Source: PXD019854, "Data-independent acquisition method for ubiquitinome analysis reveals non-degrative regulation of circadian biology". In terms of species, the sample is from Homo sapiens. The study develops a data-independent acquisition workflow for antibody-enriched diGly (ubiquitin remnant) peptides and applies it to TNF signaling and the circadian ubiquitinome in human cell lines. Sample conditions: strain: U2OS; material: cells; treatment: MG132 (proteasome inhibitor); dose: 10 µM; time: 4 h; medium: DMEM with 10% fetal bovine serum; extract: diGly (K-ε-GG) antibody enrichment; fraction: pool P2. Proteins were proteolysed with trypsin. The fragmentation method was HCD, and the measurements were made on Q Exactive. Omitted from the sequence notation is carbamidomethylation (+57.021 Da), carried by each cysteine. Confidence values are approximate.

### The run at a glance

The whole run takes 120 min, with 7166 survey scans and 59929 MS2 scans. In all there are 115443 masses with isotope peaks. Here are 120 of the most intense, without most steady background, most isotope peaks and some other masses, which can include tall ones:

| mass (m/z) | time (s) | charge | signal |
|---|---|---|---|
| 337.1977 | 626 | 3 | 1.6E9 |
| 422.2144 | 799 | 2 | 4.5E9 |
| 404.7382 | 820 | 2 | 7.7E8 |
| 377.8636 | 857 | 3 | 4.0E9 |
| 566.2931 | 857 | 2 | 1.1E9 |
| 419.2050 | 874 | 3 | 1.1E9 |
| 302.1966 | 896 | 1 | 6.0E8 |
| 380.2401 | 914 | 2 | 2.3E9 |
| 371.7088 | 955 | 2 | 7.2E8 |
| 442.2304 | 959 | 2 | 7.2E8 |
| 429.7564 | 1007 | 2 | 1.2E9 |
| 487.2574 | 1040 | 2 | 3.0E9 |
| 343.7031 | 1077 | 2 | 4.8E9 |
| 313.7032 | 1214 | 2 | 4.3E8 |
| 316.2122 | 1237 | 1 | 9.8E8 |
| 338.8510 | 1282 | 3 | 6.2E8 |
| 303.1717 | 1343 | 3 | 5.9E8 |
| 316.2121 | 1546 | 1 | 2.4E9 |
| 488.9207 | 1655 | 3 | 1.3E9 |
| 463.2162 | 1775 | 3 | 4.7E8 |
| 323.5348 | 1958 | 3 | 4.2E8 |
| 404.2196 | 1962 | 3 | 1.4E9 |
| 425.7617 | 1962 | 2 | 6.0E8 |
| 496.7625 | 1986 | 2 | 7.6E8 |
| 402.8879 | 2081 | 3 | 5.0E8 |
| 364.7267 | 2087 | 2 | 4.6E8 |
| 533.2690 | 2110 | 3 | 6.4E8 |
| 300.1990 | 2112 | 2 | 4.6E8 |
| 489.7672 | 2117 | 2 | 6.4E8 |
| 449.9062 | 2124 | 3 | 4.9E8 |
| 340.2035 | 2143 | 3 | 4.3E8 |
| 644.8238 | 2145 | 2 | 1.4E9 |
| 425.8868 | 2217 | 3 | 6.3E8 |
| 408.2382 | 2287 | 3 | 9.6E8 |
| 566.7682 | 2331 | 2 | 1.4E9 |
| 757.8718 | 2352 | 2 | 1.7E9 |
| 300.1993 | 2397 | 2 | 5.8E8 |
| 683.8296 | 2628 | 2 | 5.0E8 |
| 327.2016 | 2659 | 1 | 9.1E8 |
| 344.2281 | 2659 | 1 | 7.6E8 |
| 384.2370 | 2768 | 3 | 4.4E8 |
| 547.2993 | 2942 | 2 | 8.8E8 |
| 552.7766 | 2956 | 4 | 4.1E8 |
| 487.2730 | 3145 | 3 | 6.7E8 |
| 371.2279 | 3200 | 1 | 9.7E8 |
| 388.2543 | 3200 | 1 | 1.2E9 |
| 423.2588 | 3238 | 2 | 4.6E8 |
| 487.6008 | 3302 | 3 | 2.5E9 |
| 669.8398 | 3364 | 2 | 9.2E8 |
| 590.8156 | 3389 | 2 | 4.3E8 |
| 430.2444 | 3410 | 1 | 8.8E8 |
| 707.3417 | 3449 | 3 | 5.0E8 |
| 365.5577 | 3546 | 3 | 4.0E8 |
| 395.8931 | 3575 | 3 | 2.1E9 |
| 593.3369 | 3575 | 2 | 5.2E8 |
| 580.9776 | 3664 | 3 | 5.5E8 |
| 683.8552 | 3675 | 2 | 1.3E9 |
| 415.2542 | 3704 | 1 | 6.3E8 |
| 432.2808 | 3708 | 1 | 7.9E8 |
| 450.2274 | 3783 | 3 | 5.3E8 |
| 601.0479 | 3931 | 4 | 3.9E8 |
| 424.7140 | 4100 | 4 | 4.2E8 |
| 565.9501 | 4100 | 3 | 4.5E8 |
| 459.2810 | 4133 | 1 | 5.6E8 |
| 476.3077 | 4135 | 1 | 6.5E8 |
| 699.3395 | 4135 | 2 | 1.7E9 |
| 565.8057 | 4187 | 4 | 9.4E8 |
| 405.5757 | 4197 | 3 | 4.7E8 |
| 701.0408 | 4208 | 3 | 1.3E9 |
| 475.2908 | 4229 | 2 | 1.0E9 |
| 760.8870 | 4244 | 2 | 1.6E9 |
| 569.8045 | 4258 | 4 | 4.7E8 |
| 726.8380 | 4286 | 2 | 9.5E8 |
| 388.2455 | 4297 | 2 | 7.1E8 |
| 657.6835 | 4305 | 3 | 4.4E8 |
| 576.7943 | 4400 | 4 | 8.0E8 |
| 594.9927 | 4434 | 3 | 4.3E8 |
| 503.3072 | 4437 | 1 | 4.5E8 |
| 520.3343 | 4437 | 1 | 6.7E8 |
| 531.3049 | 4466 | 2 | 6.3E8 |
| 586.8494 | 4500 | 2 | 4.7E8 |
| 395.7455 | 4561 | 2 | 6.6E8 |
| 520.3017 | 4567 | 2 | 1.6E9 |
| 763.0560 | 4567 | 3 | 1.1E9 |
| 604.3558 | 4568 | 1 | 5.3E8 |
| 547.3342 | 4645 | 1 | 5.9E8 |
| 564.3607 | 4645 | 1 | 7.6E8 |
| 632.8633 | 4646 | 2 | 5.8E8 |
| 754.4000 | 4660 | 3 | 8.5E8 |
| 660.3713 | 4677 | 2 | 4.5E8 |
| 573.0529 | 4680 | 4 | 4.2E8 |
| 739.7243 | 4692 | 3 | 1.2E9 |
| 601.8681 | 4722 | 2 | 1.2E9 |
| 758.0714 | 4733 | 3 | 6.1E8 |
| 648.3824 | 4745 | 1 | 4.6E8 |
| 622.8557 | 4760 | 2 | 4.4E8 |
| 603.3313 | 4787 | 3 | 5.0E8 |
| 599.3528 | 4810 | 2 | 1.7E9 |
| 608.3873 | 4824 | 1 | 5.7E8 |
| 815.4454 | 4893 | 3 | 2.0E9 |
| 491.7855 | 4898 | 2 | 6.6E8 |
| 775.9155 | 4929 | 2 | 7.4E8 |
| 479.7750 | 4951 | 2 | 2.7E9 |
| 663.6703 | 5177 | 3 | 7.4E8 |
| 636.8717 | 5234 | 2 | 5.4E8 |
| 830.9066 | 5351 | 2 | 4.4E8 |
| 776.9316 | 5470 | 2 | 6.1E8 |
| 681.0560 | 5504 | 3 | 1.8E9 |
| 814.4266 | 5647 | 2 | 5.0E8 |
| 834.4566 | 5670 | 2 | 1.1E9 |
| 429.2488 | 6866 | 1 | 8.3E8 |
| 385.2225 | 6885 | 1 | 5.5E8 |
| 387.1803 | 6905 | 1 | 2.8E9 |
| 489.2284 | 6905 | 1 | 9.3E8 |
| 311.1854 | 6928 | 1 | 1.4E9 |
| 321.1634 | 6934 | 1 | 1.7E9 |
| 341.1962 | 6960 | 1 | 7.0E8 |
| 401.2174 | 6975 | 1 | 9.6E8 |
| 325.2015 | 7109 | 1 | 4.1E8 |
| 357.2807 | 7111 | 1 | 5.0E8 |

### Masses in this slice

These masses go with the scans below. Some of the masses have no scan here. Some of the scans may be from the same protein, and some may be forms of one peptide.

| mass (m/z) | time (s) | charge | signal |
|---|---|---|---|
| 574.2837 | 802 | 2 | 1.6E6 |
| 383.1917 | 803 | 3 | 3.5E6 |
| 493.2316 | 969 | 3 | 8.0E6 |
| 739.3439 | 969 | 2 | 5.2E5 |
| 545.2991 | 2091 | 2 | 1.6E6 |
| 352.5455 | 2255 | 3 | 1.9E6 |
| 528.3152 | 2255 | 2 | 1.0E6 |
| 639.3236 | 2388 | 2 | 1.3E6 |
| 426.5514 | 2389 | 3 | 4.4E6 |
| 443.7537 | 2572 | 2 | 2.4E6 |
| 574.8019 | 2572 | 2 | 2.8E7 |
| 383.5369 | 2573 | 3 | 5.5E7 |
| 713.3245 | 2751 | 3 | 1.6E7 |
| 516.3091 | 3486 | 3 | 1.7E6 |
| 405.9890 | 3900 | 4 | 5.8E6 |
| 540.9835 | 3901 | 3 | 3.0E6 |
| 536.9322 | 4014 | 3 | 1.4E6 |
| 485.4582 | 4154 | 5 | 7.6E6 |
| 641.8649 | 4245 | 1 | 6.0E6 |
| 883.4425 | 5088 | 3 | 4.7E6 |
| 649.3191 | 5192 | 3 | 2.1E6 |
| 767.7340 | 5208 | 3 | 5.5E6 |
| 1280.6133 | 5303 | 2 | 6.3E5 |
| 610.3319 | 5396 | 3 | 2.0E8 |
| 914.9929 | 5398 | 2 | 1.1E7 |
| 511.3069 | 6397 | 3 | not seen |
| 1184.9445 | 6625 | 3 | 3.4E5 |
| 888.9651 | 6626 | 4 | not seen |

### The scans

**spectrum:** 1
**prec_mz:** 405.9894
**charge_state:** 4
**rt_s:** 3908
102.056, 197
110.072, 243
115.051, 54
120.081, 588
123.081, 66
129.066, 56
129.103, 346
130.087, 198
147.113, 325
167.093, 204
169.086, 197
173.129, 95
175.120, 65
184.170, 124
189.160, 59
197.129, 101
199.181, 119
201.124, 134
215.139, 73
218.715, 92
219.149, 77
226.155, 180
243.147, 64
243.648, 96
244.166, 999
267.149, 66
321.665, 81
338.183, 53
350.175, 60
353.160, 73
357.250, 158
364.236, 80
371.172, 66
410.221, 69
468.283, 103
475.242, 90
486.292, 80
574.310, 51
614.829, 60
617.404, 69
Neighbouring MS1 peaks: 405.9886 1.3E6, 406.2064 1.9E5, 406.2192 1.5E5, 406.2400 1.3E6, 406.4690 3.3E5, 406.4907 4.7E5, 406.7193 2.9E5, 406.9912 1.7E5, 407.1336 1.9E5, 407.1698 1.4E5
Peak labels:
| m/z | ion |
|---|---|
| 147.11 | y_1 |
| 244.17 | y_2 |
| 357.25 | y_3 |
| 486.29 | y_4 |
| 243.65 | y_4++ |
| 364.24 | b_3 |
| 129.10 | y_1-H2O |
| 130.09 | y_1-NH3 |
| 226.16 | y_2-H2O |
| 468.28 | y_4-H2O |
| 199.18 | a_2 |
| 173.13 | internal SL-CO |
| 201.12 | internal SL |
| 102.06 | imm. E |
| 110.07 | imm. H |
ID: LLHTK[+114.0429]SLDIEIPK, probability 90%

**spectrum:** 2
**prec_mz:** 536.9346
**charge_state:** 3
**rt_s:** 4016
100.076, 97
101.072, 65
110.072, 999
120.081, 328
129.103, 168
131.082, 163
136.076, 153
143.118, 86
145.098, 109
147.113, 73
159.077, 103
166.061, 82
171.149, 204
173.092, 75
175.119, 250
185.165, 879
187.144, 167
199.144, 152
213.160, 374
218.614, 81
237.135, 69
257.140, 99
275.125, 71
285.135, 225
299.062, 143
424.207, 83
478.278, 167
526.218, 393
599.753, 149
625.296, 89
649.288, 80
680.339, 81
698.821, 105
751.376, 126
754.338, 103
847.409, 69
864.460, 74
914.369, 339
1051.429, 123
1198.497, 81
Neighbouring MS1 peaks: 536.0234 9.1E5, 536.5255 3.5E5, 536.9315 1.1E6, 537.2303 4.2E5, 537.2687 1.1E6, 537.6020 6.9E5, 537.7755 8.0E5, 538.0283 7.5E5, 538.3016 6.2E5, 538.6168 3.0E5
Peak labels:
| m/z | ion |
|---|---|
| 175.12 | y_1 |
| 625.30 | y_5 |
| 754.34 | y_6 |
| 914.37 | y_7 |
| 1051.43 | y_8 |
| 526.22 | y_8++ |
| 1198.50 | y_9 |
| 599.75 | y_9++ |
| 649.29 | y_10++ |
| 698.82 | y_11++ |
| 213.16 | b_2 |
| 185.17 | a_2 |
| 171.15 | internal VV-CO |
| 199.14 | internal VV |
| 257.14 | internal FH-CO |
| 285.14 | internal FH |
| 110.07 | imm. H |
| 120.08 | imm. F |
ID: VIVVFHCEFSSER, probability 99%

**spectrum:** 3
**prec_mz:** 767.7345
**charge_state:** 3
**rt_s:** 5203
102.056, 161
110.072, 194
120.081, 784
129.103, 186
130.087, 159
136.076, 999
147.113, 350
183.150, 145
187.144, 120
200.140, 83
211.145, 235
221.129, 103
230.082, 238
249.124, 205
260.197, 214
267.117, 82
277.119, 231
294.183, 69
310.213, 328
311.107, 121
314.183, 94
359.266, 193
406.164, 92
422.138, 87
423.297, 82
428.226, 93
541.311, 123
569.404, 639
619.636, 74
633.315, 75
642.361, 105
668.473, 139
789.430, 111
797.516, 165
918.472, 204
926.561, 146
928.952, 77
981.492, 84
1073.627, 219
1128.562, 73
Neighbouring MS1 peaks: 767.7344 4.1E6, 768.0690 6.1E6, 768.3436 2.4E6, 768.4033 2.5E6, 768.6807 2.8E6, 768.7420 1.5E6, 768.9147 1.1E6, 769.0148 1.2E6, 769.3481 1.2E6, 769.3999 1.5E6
Peak labels:
| m/z | ion |
|---|---|
| 147.11 | y_1 |
| 260.20 | y_2 |
| 359.27 | y_3 |
| 569.40 | y_5 |
| 668.47 | y_6 |
| 797.52 | y_7 |
| 926.56 | y_8 |
| 1073.63 | y_9 |
| 314.18 | b_2 |
| 428.23 | b_3 |
| 541.31 | b_4 |
| 642.36 | b_5 |
| 789.43 | b_6 |
| 918.47 | b_7 |
| 129.10 | y_1-H2O |
| 130.09 | y_1-NH3 |
| 183.15 | internal PI-CO |
| 211.15 | internal PI |
| 221.13 | internal TF-CO |
| 249.12 | internal TF |
| 277.12 | internal FE |
| 310.21 | internal VPI |
| 311.11 | internal YM[+15.9949] |
| 406.16 | internal FEE |
| 423.30 | internal PIVI |
| 102.06 | imm. E |
| 120.08 | imm. F |
| 136.08 | imm. Y |
ID: K[+114.0429]ANITFEYM[+15.9949]FEEVPIVIK, probability 99%

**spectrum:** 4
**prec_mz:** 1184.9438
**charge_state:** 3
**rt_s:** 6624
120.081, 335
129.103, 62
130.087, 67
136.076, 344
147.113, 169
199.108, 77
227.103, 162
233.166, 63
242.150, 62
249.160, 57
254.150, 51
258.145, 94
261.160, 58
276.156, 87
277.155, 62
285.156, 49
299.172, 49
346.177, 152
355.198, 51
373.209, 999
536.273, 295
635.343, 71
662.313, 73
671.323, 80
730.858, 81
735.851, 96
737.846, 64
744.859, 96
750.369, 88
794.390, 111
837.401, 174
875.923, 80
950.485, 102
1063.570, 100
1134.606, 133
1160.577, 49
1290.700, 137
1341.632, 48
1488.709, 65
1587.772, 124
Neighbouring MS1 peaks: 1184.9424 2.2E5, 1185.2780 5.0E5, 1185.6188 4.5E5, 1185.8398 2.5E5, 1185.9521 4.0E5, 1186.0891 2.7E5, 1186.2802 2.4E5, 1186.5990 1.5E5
Peak labels:
| m/z | ion |
|---|---|
| 147.11 | y_1 |
| 276.16 | y_2 |
| 373.21 | y_3 |
| 536.27 | y_4 |
| 635.34 | y_5 |
| 750.37 | y_6 |
| 837.40 | y_7 |
| 950.49 | y_8 |
| 1063.57 | y_9 |
| 1134.61 | y_10 |
| 1290.70 | y_12 |
| 261.16 | b_2 |
| 1341.63 | b_11 |
| 671.32 | b_11++ |
| 1488.71 | b_12 |
| 744.86 | b_12++ |
| 1587.77 | b_13 |
| 794.39 | b_13++ |
| 875.92 | b_14++ |
| 1160.58 | b_20++ |
| 129.10 | y_1-H2O |
| 130.09 | y_1-NH3 |
| 258.15 | y_2-H2O |
| 355.20 | y_3-H2O |
| 662.31 | b_11-H2O++ |
| 735.85 | b_12-H2O++ |
| 233.17 | a_2 |
| 199.11 | internal PE-CO |
| 227.10 | internal PE |
| 242.15 | internal IQ |
| 249.16 | internal YL-CO |
| 277.16 | internal YL |
| 285.16 | internal QGV |
| 299.17 | internal IQG |
| 120.08 | imm. F |
| 136.08 | imm. Y |
ID: IFLENLEHEDTFVYLSAIQGVALLSDVYPEK, probability 99%

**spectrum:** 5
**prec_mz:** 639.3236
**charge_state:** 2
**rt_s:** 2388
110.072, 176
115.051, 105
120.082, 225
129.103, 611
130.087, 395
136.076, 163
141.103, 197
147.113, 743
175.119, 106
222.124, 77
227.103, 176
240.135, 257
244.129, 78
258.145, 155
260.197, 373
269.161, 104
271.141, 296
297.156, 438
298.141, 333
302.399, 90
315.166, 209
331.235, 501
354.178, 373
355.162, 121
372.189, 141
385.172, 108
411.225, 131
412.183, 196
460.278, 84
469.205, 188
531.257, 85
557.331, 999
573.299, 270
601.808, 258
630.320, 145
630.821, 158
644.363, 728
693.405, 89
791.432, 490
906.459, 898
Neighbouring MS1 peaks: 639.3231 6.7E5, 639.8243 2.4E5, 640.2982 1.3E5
Peak labels:
| m/z | ion |
|---|---|
| 147.11 | y_1 |
| 260.20 | y_2 |
| 331.24 | y_3 |
| 460.28 | y_4 |
| 557.33 | y_5 |
| 644.36 | y_6 |
| 791.43 | y_7 |
| 906.46 | y_8 |
| 372.19 | b_2 |
| 129.10 | y_1-H2O |
| 130.09 | y_1-NH3 |
| 354.18 | b_2-H2O |
| 355.16 | b_2-NH3 |
| 469.21 | b_3-H2O |
| 630.32 | p-H2O++ |
| 227.10 | internal PE |
| 298.14 | internal PEA |
| 385.17 | internal SPEA |
| 411.23 | internal PEAL |
| 120.08 | imm. F |
| 630.82 | p-H2O++ M+1 |
ID: EK[+114.0429]DFSPEALK, probability 99%

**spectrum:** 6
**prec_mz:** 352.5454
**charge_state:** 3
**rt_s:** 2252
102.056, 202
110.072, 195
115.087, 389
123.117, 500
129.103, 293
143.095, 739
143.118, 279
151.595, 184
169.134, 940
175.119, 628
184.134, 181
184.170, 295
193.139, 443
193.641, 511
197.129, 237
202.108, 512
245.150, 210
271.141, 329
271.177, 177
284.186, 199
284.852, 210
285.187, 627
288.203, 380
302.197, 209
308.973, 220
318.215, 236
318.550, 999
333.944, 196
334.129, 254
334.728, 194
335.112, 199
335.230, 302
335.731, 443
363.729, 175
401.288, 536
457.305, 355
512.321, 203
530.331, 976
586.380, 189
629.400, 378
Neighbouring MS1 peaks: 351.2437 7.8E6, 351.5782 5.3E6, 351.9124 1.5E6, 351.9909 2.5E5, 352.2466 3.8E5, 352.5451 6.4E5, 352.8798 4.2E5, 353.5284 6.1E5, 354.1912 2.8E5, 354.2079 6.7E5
Peak labels:
| m/z | ion |
|---|---|
| 175.12 | y_1 |
| 288.20 | y_2 |
| 401.29 | y_3 |
| 530.33 | y_4 |
| 629.40 | y_5 |
| 363.73 | y_6++ |
| 271.18 | y_2-NH3 |
| 512.32 | y_4-H2O |
| 102.06 | imm. E |
ID: SK[+114.0429]PVELLR, probability 99%

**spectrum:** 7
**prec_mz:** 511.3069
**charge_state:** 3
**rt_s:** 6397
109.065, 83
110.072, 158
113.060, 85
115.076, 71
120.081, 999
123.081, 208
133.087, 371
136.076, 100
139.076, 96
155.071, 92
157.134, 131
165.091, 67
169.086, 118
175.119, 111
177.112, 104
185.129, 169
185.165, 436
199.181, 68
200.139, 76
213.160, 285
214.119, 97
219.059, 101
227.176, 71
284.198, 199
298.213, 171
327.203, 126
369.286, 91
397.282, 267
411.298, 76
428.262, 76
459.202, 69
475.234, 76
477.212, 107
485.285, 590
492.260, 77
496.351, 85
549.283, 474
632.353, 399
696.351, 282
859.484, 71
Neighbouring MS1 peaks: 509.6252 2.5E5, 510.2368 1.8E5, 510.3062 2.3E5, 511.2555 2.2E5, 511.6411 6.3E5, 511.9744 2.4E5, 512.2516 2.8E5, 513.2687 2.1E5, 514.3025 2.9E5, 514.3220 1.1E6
Peak labels:
| m/z | ion |
|---|---|
| 175.12 | y_1 |
| 492.26 | y_4 |
| 549.28 | y_5 |
| 696.35 | y_6 |
| 213.16 | b_2 |
| 284.20 | b_3 |
| 397.28 | b_4 |
| 428.26 | y_4-CH4SO |
| 475.23 | y_4-NH3 |
| 485.29 | y_5-CH4SO |
| 632.35 | y_6-CH4SO |
| 859.48 | y_8-CH4SO |
| 185.17 | a_2 |
| 369.29 | a_4 |
| 157.13 | internal LA-CO |
| 185.13 | internal LA |
| 199.18 | internal IL-CO |
| 214.12 | internal VN |
| 227.18 | internal IL |
| 298.21 | internal LAI |
| 327.20 | internal LVN |
| 411.30 | internal LAIL |
| 120.08 | imm. F |
ID: VLAILVNIFGGIM[+15.9949]R, probability 99%

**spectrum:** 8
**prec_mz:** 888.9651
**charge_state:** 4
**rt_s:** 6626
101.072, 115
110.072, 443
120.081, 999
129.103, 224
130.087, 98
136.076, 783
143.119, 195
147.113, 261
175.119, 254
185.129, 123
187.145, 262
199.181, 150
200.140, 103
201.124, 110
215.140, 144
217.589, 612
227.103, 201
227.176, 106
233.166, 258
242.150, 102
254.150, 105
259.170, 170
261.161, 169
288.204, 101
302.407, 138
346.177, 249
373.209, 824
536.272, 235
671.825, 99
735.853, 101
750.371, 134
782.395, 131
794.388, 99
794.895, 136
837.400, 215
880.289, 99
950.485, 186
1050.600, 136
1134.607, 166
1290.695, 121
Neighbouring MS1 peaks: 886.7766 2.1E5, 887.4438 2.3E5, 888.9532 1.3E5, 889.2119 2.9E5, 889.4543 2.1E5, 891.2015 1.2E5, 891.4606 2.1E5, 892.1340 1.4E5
The same neutral mass as scan 4, in a different charge state and at about the same time. Recurring here: that scan's y_1, y_3, y_4, y_6, y_7, y_8, y_10 and y_12.
Peak labels:
| m/z | ion |
|---|---|
| 147.11 | y_1 |
| 373.21 | y_3 |
| 536.27 | y_4 |
| 750.37 | y_6 |
| 837.40 | y_7 |
| 950.49 | y_8 |
| 1134.61 | y_10 |
| 1290.70 | y_12 |
| 261.16 | b_2 |
| 794.39 | b_13++ |
| 129.10 | y_1-H2O |
| 130.09 | y_1-NH3 |
| 735.85 | b_12-H2O++ |
| 233.17 | a_2 |
| 185.13 | internal AI |
| 199.18 | internal LL-CO |
| 201.12 | internal LS |
| 227.10 | internal PE |
| 227.18 | internal LL |
| 242.15 | internal IQ |
| 101.07 | imm. Q |
| 110.07 | imm. H |
| 120.08 | imm. F |
| 136.08 | imm. Y |
| 794.90 | b_13++ M+1 |
ID: IFLENLEHEDTFVYLSAIQGVALLSDVYPEK, probability 90%

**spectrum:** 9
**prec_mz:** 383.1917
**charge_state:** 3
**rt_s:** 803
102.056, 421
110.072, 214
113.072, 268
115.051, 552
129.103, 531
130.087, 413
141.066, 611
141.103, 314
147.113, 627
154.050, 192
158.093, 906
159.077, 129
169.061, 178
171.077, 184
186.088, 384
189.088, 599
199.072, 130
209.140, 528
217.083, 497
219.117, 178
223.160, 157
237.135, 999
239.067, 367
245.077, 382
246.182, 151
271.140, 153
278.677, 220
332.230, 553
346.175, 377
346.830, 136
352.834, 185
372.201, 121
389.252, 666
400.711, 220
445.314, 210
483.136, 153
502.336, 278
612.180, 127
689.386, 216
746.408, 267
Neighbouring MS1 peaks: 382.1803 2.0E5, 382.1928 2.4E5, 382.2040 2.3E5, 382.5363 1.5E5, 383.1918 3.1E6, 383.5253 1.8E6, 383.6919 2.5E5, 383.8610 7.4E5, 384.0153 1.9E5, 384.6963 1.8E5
Peak labels:
| m/z | ion |
|---|---|
| 147.11 | y_1 |
| 389.25 | y_2 |
| 502.34 | y_3 |
| 746.41 | y_5 |
| 186.09 | b_2 |
| 129.10 | y_1-H2O |
| 130.09 | y_1-NH3 |
| 169.06 | b_2-NH3 |
| 158.09 | a_2 |
| 102.06 | imm. E |
ID: NASEDEIK[+114.0429]K, probability 99%

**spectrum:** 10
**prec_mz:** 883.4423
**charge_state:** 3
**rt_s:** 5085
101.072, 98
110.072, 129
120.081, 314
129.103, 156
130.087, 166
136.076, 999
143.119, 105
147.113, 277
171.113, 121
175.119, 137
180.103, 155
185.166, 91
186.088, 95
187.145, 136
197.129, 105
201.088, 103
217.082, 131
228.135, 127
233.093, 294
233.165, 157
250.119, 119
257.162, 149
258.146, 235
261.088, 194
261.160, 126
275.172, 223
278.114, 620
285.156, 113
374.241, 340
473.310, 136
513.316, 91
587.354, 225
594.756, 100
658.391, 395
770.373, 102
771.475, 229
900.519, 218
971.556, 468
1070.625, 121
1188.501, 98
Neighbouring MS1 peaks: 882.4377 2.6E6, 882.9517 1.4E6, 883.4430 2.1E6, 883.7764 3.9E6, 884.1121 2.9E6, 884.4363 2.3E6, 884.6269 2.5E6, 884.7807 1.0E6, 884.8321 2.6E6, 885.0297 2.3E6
Peak labels:
| m/z | ion |
|---|---|
| 147.11 | y_1 |
| 275.17 | y_2 |
| 374.24 | y_3 |
| 473.31 | y_4 |
| 587.35 | y_5 |
| 658.39 | y_6 |
| 771.48 | y_7 |
| 900.52 | y_8 |
| 971.56 | y_9 |
| 1070.63 | y_10 |
| 278.11 | b_2 |
| 129.10 | y_1-H2O |
| 130.09 | y_1-NH3 |
| 257.16 | y_2-H2O |
| 258.15 | y_2-NH3 |
| 261.09 | b_2-NH3 |
| 250.12 | a_2 |
| 143.12 | internal VA-CO |
| 171.11 | internal VA |
| 186.09 | internal AN |
| 201.09 | internal AE |
| 217.08 | internal ES |
| 228.14 | internal VQ |
| 285.16 | internal ANV |
| 770.37 | internal PTEK[+114.0429]AE |
| 101.07 | imm. Q |
| 136.08 | imm. Y |
ID: YNPTEK[+114.0429]AESESDLVAEIANVVQK, probability 99%

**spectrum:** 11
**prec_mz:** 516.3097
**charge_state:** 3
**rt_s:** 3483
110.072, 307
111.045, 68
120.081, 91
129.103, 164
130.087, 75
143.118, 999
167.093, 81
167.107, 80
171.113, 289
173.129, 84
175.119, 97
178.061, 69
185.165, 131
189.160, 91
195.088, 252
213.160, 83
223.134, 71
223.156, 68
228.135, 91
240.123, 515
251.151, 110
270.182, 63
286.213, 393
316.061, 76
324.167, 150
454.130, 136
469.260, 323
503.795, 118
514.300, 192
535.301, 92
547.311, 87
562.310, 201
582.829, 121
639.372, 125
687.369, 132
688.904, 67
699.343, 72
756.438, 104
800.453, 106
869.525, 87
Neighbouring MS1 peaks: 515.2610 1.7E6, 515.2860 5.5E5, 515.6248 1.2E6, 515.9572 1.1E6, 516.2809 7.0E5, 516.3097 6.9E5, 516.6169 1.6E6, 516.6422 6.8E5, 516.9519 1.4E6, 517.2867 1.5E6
Peak labels:
| m/z | ion |
|---|---|
| 175.12 | y_1 |
| 514.30 | y_4 |
| 756.44 | y_5 |
| 869.53 | y_6 |
| 503.80 | y_7++ |
| 547.31 | y_8++ |
| 582.83 | y_9++ |
| 639.37 | y_10++ |
| 688.90 | y_11++ |
| 171.11 | b_2 |
| 270.18 | b_3 |
| 143.12 | a_2 |
| 185.17 | internal IV-CO |
| 213.16 | internal IV |
| 223.16 | internal HL-CO |
| 251.15 | internal HL |
| 110.07 | imm. H |
ID: GIVLASHLK[+114.0429]PLER, probability 99%

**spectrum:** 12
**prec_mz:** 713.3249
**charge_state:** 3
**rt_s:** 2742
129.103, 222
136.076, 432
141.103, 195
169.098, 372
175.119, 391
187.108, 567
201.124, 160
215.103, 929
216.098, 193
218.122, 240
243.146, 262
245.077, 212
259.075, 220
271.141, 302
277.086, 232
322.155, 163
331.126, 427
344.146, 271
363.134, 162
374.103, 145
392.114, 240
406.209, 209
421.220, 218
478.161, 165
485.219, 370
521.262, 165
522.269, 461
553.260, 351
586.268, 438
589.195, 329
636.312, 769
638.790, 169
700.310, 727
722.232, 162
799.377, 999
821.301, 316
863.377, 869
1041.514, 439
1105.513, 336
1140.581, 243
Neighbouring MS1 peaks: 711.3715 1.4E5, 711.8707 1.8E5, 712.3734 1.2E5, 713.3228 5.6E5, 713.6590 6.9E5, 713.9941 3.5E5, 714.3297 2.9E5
Peak labels:
| m/z | ion |
|---|---|
| 175.12 | y_1 |
| 322.16 | y_2 |
| 485.22 | y_3 |
| 586.27 | y_4 |
| 700.31 | y_5 |
| 863.38 | y_6 |
| 1105.51 | y_7 |
| 553.26 | y_7++ |
| 215.10 | b_2 |
| 344.15 | b_3 |
| 821.30 | b_7 |
| 421.22 | y_3-CH4SO |
| 522.27 | y_4-CH4SO |
| 636.31 | y_5-CH4SO |
| 799.38 | y_6-CH4SO |
| 1041.51 | y_7-CH4SO |
| 521.26 | y_7-CH4SO++ |
| 1140.58 | y_8-CH4SO |
| 187.11 | a_2 |
| 216.10 | internal SQ |
| 245.08 | internal DE |
| 259.08 | internal EM[+15.9949]-H2O |
| 277.09 | internal EM[+15.9949] |
| 331.13 | internal SQD |
| 363.13 | internal M[+15.9949]SQ |
| 374.10 | internal DEM[+15.9949]-H2O |
| 392.11 | internal DEM[+15.9949] |
| 406.21 | internal K[+114.0429]Y |
| 478.16 | internal M[+15.9949]SQD |
| 136.08 | imm. Y |
ID: VDEM[+15.9949]SQDIVK[+114.0429]YNTYM[+15.9949]R, probability 99%

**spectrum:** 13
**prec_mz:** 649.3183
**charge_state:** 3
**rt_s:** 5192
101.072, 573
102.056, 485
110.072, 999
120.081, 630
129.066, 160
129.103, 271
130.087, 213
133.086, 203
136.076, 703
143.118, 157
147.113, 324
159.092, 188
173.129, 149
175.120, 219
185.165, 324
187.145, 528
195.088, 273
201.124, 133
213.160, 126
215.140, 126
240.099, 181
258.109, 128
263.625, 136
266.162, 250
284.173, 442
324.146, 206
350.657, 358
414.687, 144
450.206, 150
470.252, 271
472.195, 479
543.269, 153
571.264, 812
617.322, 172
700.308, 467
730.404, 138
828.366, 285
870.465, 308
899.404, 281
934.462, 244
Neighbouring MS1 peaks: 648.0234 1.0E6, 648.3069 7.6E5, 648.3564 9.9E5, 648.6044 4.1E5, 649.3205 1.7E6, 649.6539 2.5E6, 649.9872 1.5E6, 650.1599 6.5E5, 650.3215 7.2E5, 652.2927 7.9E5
Peak labels:
| m/z | ion |
|---|---|
| 147.11 | y_1 |
| 284.17 | y_2 |
| 470.25 | y_3 |
| 617.32 | y_4 |
| 730.40 | y_5 |
| 934.46 | y_7 |
| 195.09 | b_2 |
| 472.20 | b_4 |
| 571.26 | b_5 |
| 700.31 | b_6 |
| 350.66 | b_6++ |
| 828.37 | b_7 |
| 414.69 | b_7++ |
| 899.40 | b_8 |
| 450.21 | b_8++ |
| 129.10 | y_1-H2O |
| 130.09 | y_1-NH3 |
| 266.16 | y_2-H2O |
| 870.47 | y_7-CH4SO |
| 543.27 | a_5 |
| 240.10 | internal EQ-H2O |
| 258.11 | internal EQ |
| 324.15 | internal WH |
| 101.07 | imm. Q |
| 102.06 | imm. E |
| 110.07 | imm. H |
| 120.08 | imm. F |
| 136.08 | imm. Y |
| 159.09 | imm. W |
ID: HGYNVEQALGM[+15.9949]LFWHK, probability 99%

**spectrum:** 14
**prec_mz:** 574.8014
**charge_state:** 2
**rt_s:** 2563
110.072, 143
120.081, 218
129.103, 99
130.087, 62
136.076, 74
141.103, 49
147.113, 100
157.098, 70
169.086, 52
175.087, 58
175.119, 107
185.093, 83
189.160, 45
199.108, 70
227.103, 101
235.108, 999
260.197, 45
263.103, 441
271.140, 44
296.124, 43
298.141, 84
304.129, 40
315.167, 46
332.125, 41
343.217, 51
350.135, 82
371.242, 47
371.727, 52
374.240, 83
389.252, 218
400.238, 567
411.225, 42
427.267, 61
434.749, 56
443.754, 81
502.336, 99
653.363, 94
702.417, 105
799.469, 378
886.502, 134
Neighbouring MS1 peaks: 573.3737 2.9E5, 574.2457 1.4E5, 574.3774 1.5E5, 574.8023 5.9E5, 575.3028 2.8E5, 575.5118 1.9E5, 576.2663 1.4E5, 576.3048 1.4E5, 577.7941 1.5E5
Peak labels:
| m/z | ion |
|---|---|
| 147.11 | y_1 |
| 389.25 | y_2 |
| 502.34 | y_3 |
| 702.42 | y_5 |
| 799.47 | y_6 |
| 400.24 | y_6++ |
| 886.50 | y_7 |
| 443.75 | y_7++ |
| 263.10 | b_2 |
| 350.14 | b_3 |
| 129.10 | y_1-H2O |
| 130.09 | y_1-NH3 |
| 371.24 | y_2-H2O |
| 434.75 | y_7-H2O++ |
| 332.13 | b_3-H2O |
| 235.11 | a_2 |
| 157.10 | internal SP-CO |
| 185.09 | internal SP |
| 199.11 | internal PE-CO |
| 227.10 | internal PE |
| 298.14 | internal PEA |
| 411.23 | internal PEAL |
| 427.27 | internal ALK[+114.0429] |
| 653.36 | internal PEALK[+114.0429] |
| 120.08 | imm. F |
ID: DFSPEALK[+114.0429]K, probability 99%

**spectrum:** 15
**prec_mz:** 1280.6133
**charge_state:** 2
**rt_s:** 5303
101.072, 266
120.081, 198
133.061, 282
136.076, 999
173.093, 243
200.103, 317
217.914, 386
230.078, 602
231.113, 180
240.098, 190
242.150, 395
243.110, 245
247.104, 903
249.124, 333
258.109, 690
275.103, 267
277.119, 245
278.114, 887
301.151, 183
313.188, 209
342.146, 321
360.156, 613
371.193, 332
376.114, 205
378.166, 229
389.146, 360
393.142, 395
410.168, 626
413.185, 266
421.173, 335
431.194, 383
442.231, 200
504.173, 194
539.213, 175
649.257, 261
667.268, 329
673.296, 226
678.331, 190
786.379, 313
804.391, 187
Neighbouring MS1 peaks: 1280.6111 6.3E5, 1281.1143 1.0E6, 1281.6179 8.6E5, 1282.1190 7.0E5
Peak labels:
| m/z | ion |
|---|---|
| 133.06 | y_1 |
| 247.10 | y_2 |
| 410.17 | y_3 |
| 539.21 | y_4 |
| 667.27 | y_5 |
| 277.12 | b_2 |
| 378.17 | b_3 |
| 804.39 | b_7 |
| 230.08 | y_2-NH3 |
| 393.14 | y_3-NH3 |
| 649.26 | y_5-H2O |
| 360.16 | b_3-H2O |
| 431.19 | b_4-H2O |
| 673.30 | b_6-H2O |
| 786.38 | b_7-H2O |
| 249.12 | a_2 |
| 173.09 | internal TA |
| 200.10 | internal AQ |
| 240.10 | internal QE-H2O |
| 242.15 | internal LQ |
| 243.11 | internal QN |
| 258.11 | internal QE |
| 278.11 | internal YN |
| 301.15 | internal TAQ |
| 313.19 | internal QAL |
| 371.19 | internal LQE |
| 421.17 | internal QEY |
| 442.23 | internal ALQE |
| 101.07 | imm. Q |
| 120.08 | imm. F |
| 136.08 | imm. Y |
ID: EFTAQNLGK[+114.0429]LFM[+15.9949]AQALQEYNN, probability 90%

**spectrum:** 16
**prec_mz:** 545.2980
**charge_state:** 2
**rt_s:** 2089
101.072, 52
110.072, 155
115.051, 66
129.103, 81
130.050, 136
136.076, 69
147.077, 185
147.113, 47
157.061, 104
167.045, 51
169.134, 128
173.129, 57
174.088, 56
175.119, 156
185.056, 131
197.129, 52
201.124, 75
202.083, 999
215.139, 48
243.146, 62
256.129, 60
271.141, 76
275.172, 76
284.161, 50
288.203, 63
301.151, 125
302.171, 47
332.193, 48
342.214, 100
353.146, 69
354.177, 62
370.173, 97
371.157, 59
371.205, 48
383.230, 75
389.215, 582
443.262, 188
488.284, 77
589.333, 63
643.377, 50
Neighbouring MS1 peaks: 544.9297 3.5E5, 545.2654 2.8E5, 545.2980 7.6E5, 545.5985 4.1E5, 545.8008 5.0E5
Peak labels:
| m/z | ion |
|---|---|
| 147.08 | y_1 |
| 389.22 | y_2 |
| 488.28 | y_3 |
| 589.33 | y_4 |
| 202.08 | b_2 |
| 301.15 | b_3 |
| 130.05 | y_1-NH3 |
| 371.21 | y_2-H2O |
| 185.06 | b_2-NH3 |
| 370.17 | b_4-H2O |
| 371.16 | b_4-NH3 |
| 174.09 | a_2 |
| 173.13 | internal SI-CO |
| 197.13 | internal IT-H2O |
| 201.12 | internal SI |
| 215.14 | internal IT |
| 284.16 | internal SIT-H2O |
| 302.17 | internal SIT |
| 342.21 | internal VK[+114.0429] |
| 443.26 | internal TVK[+114.0429] |
| 101.07 | imm. Q |
ID: SNVSITVK[+114.0429]Q, probability 99%

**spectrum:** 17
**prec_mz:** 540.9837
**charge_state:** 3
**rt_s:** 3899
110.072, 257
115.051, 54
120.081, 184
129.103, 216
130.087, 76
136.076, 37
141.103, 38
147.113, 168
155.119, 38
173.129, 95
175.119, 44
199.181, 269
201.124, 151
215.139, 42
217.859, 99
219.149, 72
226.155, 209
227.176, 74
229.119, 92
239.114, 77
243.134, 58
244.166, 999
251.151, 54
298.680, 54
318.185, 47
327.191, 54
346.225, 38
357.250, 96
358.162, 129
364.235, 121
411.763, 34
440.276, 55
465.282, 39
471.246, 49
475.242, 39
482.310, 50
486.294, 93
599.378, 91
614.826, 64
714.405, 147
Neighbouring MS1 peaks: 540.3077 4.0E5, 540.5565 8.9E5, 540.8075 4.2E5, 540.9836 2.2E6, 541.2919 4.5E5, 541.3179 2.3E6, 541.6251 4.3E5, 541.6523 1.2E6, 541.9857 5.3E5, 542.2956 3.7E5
Same neutral mass as scan 1, at another charge and at about the same time. The peaks in common include that scan's b_3, y_1, y_2, y_3 and y_4.
Peak labels:
| m/z | ion |
|---|---|
| 147.11 | y_1 |
| 244.17 | y_2 |
| 357.25 | y_3 |
| 486.29 | y_4 |
| 599.38 | y_5 |
| 714.41 | y_6 |
| 227.18 | b_2 |
| 364.24 | b_3 |
| 465.28 | b_4 |
| 129.10 | y_1-H2O |
| 130.09 | y_1-NH3 |
| 226.16 | y_2-H2O |
| 346.23 | b_3-H2O |
| 199.18 | a_2 |
| 173.13 | internal SL-CO |
| 201.12 | internal SL |
| 215.14 | internal IE-CO |
| 229.12 | internal LD |
| 239.11 | internal HT |
| 243.13 | internal IE |
| 251.15 | internal LH |
| 358.16 | internal DIE |
| 471.25 | internal LDIE |
| 110.07 | imm. H |
ID: LLHTK[+114.0429]SLDIEIPK, probability 99%

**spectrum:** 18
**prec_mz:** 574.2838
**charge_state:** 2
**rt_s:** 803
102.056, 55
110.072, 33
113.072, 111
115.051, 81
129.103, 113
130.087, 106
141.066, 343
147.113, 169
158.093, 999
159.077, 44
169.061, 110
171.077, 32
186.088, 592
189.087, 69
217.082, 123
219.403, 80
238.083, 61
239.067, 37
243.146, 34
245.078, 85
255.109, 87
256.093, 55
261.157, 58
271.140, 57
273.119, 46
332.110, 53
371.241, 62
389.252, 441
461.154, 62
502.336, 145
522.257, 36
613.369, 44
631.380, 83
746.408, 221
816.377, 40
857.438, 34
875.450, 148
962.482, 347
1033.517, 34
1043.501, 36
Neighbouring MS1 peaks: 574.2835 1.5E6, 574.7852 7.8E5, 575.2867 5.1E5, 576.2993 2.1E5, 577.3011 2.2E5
The same neutral mass as scan 9, in a different charge state and at about the same time. Shared peaks include scan 9's b_2, y_1, y_2, y_3 and y_5.
Peak labels:
| m/z | ion |
|---|---|
| 147.11 | y_1 |
| 389.25 | y_2 |
| 502.34 | y_3 |
| 631.38 | y_4 |
| 746.41 | y_5 |
| 875.45 | y_6 |
| 962.48 | y_7 |
| 1033.52 | y_8 |
| 186.09 | b_2 |
| 273.12 | b_3 |
| 129.10 | y_1-H2O |
| 130.09 | y_1-NH3 |
| 371.24 | y_2-H2O |
| 613.37 | y_4-H2O |
| 857.44 | y_6-H2O |
| 169.06 | b_2-NH3 |
| 255.11 | b_3-H2O |
| 256.09 | b_3-NH3 |
| 158.09 | a_2 |
| 141.07 | internal AS-H2O |
| 159.08 | internal AS |
| 189.09 | internal SE-CO |
| 217.08 | internal SE |
| 245.08 | internal ED |
| 332.11 | internal SED |
| 461.15 | internal SEDE |
| 102.06 | imm. E |
ID: NASEDEIK[+114.0429]K, probability 99%

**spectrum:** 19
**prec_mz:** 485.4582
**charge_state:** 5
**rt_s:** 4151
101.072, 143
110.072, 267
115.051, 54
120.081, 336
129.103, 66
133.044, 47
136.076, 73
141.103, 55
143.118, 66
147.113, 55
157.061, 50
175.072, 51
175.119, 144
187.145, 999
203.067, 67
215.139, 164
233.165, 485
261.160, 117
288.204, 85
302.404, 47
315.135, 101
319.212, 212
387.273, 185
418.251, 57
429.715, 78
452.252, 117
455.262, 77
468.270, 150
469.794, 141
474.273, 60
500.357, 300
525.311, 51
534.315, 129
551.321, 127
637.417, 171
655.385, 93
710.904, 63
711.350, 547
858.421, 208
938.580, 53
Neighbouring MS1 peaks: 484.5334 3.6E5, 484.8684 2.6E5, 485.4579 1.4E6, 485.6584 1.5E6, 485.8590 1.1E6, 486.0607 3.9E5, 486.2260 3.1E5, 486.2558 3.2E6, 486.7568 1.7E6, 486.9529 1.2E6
Peak labels: -
ID: unidentified

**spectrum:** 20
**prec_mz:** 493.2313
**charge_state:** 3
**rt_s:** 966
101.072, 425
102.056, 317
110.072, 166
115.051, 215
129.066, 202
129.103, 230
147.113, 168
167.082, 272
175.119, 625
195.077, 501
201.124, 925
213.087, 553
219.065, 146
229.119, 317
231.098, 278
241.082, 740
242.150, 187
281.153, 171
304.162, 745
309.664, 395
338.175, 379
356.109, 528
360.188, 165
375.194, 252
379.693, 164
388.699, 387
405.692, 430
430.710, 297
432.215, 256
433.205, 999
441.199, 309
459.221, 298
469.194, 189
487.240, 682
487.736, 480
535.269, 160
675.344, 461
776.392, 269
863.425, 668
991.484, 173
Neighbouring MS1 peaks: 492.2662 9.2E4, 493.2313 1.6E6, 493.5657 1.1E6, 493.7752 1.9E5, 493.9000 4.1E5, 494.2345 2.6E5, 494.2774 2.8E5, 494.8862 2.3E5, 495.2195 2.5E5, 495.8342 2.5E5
Peak labels:
| m/z | ion |
|---|---|
| 175.12 | y_1 |
| 304.16 | y_2 |
| 433.21 | y_3 |
| 675.34 | y_4 |
| 338.18 | y_4++ |
| 776.39 | y_5 |
| 388.70 | y_5++ |
| 863.43 | y_6 |
| 432.22 | y_6++ |
| 991.48 | y_7 |
| 379.69 | y_5-H2O++ |
| 487.24 | y_7-H2O++ |
| 487.74 | y_7-NH3++ |
| 241.08 | b_2-H2O |
| 356.11 | b_3-H2O |
| 469.19 | b_4-H2O |
| 102.06 | a_1 |
| 231.10 | a_2 |
| 201.12 | internal DL-CO |
| 229.12 | internal DL |
| 242.15 | internal LQ |
| 101.07 | imm. Q |
ID: EEDLQSTK[+114.0429]EER, probability 99%

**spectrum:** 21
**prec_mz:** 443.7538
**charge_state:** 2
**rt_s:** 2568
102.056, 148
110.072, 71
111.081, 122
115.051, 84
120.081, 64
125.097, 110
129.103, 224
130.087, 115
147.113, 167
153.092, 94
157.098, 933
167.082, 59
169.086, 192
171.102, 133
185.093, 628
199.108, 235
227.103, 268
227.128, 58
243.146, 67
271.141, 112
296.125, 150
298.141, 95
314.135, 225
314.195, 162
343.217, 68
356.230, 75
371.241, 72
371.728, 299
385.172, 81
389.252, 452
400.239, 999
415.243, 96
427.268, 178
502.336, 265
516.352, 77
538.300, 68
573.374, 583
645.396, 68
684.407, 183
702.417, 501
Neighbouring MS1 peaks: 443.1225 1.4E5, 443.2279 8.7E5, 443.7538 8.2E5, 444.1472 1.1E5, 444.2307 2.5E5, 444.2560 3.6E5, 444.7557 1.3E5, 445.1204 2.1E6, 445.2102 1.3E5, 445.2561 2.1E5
Against scan 14, the neutral mass is about 262.10 Da lighter. The two peak together, so the shorter may have broken off the longer in the ion source. Recurring here: that scan's y_1, y_2, y_3, y_5 and y_6++.
Peak labels:
| m/z | ion |
|---|---|
| 147.11 | y_1 |
| 389.25 | y_2 |
| 502.34 | y_3 |
| 573.37 | y_4 |
| 702.42 | y_5 |
| 400.24 | y_6++ |
| 185.09 | b_2 |
| 314.14 | b_3 |
| 385.17 | b_4 |
| 129.10 | y_1-H2O |
| 130.09 | y_1-NH3 |
| 371.24 | y_2-H2O |
| 684.41 | y_5-H2O |
| 167.08 | b_2-H2O |
| 296.13 | b_3-H2O |
| 157.10 | a_2 |
| 199.11 | internal PE-CO |
| 227.10 | internal PE |
| 298.14 | internal PEA |
| 356.23 | internal LK[+114.0429] |
| 427.27 | internal ALK[+114.0429] |
| 102.06 | imm. E |
ID: SPEALK[+114.0429]K, probability 99%

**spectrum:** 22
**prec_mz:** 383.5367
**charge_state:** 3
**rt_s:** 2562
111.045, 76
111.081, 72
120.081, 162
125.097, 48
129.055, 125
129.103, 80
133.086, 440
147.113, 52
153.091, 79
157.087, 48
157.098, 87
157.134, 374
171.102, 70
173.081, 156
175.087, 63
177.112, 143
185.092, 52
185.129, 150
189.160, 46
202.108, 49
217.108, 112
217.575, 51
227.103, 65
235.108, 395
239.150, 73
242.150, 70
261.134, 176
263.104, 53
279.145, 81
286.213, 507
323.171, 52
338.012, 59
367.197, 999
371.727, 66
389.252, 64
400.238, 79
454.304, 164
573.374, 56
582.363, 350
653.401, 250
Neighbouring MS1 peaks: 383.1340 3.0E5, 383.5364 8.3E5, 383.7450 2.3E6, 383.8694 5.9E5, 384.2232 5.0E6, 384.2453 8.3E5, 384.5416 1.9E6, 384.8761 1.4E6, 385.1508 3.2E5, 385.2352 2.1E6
The same neutral mass as scan 14, in a different charge state and at about the same time. Recurring here: that scan's b_2, y_1, y_2 and y_6++.
Peak labels:
| m/z | ion |
|---|---|
| 147.11 | y_1 |
| 389.25 | y_2 |
| 573.37 | y_4 |
| 400.24 | y_6++ |
| 263.10 | b_2 |
| 129.10 | y_1-H2O |
| 235.11 | a_2 |
| 120.08 | imm. F |
ID: DFSPEALK[+114.0429]K, probability 90%

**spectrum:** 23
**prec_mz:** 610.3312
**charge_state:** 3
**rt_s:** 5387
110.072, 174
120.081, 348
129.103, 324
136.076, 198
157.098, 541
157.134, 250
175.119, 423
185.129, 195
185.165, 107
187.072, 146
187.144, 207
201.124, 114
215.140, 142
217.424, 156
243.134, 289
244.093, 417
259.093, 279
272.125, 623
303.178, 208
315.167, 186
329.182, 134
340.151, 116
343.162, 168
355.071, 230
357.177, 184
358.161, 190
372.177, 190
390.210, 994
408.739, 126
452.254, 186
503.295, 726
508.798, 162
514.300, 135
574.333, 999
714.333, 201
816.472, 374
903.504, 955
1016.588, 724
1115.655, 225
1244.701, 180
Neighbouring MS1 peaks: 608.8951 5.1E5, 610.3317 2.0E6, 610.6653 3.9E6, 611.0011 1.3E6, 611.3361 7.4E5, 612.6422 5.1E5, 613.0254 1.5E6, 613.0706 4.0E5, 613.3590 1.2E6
Peak labels:
| m/z | ion |
|---|---|
| 175.12 | y_1 |
| 303.18 | y_2 |
| 390.21 | y_3 |
| 503.30 | y_4 |
| 574.33 | y_5 |
| 816.47 | y_6 |
| 408.74 | y_6++ |
| 903.50 | y_7 |
| 452.25 | y_7++ |
| 1016.59 | y_8 |
| 508.80 | y_8++ |
| 1115.66 | y_9 |
| 1244.70 | y_10 |
| 157.10 | b_2 |
| 272.13 | b_3 |
| 343.16 | b_4 |
| 714.33 | b_7 |
| 129.10 | a_2 |
| 315.17 | a_4 |
| 157.13 | internal AL-CO |
| 185.13 | internal AL |
| 187.07 | internal DA |
| 201.12 | internal LS |
| 215.14 | internal LE-CO |
| 243.13 | internal LE |
| 244.09 | internal GDA |
| 259.09 | internal EE |
| 329.18 | internal LSQ |
| 340.15 | internal EEV-H2O |
| 357.18 | internal GDAL |
| 358.16 | internal EEV |
| 372.18 | internal LEE |
| 514.30 | internal LSK[+114.0429]A |
ID: VGDALEEVLSK[+114.0429]ALSQR, probability 99%

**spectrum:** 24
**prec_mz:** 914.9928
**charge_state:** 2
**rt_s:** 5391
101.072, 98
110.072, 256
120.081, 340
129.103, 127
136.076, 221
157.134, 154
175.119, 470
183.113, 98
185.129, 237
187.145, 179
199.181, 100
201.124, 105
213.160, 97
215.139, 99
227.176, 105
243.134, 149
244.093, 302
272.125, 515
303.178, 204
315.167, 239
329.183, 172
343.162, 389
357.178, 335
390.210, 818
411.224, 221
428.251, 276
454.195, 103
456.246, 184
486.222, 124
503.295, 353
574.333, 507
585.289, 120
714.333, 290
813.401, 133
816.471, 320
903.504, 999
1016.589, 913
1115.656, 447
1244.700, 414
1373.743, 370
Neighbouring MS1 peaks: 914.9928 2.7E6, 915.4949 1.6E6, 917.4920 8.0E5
The same neutral mass as scan 23, in a different charge state and at about the same time. Shared peaks include that scan's y_3, y_4, y_5, y_6, y_7, y_8, y_9 and y_10.
Peak labels:
| m/z | ion |
|---|---|
| 175.12 | y_1 |
| 303.18 | y_2 |
| 390.21 | y_3 |
| 503.30 | y_4 |
| 574.33 | y_5 |
| 816.47 | y_6 |
| 903.50 | y_7 |
| 1016.59 | y_8 |
| 1115.66 | y_9 |
| 1244.70 | y_10 |
| 1373.74 | y_11 |
| 272.13 | b_3 |
| 343.16 | b_4 |
| 456.25 | b_5 |
| 585.29 | b_6 |
| 714.33 | b_7 |
| 813.40 | b_8 |
| 129.10 | a_2 |
| 315.17 | a_4 |
| 428.25 | a_5 |
| 157.13 | internal AL-CO |
| 183.11 | internal LS-H2O |
| 185.13 | internal AL |
| 201.12 | internal LS |
| 213.16 | internal VL |
| 215.14 | internal LE-CO |
| 243.13 | internal LE |
| 244.09 | internal GDA |
| 329.18 | internal LSQ |
| 357.18 | internal GDAL |
| 101.07 | imm. Q |
ID: VGDALEEVLSK[+114.0429]ALSQR, probability 99%

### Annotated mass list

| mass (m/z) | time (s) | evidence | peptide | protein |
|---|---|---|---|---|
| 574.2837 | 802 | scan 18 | NASEDEIK[+114.0429]K | DNAJC7 |
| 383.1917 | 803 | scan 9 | NASEDEIK[+114.0429]K | DNAJC7 |
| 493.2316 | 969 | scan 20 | EEDLQSTK[+114.0429]EER | ERLEC1 |
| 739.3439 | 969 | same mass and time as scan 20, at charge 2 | EEDLQSTK[+114.0429]EER | ERLEC1 |
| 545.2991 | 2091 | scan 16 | SNVSITVK[+114.0429]Q | PRMT9 |
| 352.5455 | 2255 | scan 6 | SK[+114.0429]PVELLR | PRMT9 |
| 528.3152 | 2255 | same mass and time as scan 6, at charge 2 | SK[+114.0429]PVELLR | PRMT9 |
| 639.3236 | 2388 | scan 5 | EK[+114.0429]DFSPEALK | EIF3H |
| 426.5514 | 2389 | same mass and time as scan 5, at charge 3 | EK[+114.0429]DFSPEALK | EIF3H |
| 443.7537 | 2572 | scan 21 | SPEALK[+114.0429]K | EIF3H |
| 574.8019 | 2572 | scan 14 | DFSPEALK[+114.0429]K | EIF3H |
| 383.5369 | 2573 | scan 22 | DFSPEALK[+114.0429]K | EIF3H |
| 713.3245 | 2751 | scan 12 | VDEM[+15.9949]SQDIVK[+114.0429]YNTYM[+15.9949]R | EIF3H |
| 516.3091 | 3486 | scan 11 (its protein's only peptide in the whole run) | GIVLASHLK[+114.0429]PLER | DNAAF19 (rests on one peptide) |
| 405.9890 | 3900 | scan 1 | LLHTK[+114.0429]SLDIEIPK | PRMT9 |
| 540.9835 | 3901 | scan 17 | LLHTK[+114.0429]SLDIEIPK | PRMT9 |
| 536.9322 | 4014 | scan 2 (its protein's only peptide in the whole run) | VIVVFHCEFSSER | CDC25A (rests on one peptide) |
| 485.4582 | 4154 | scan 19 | not assigned | - |
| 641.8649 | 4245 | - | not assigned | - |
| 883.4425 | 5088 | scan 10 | YNPTEK[+114.0429]AESESDLVAEIANVVQK | PAM |
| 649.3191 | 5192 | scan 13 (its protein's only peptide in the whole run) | HGYNVEQALGM[+15.9949]LFWHK | RCOR3 (rests on one peptide) |
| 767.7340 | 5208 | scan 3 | K[+114.0429]ANITFEYM[+15.9949]FEEVPIVIK | EIF3H |
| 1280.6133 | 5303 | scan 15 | EFTAQNLGK[+114.0429]LFM[+15.9949]AQALQEYNN | EIF3H |
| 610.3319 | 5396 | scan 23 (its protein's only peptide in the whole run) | VGDALEEVLSK[+114.0429]ALSQR | GADD45A (rests on one peptide) |
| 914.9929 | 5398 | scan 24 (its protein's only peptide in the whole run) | VGDALEEVLSK[+114.0429]ALSQR | GADD45A (rests on one peptide) |
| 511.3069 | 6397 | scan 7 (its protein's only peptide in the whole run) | VLAILVNIFGGIM[+15.9949]R | SUCLA2 (rests on one peptide) |
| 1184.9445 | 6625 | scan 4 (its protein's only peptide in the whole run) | IFLENLEHEDTFVYLSAIQGVALLSDVYPEK | TANGO6 (rests on one peptide) |
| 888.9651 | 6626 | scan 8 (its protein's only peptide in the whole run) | IFLENLEHEDTFVYLSAIQGVALLSDVYPEK | TANGO6 (rests on one peptide) |

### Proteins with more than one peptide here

- Scans 1, 6, 16 and 17: 3 peptides of Protein arginine N-methyltransferase 9 (PRMT9, Q6P2P2). These scans cover residues 231-243, 751-758 and 837-845 of its 845 residues.
- Scans 3, 5, 12, 14, 15, 21 and 22: 6 peptides of Eukaryotic translation initiation factor 3 subunit H (EIF3H, O15372). These scans cover residues 179-206, 250-265 and 332-352 of its 352 residues.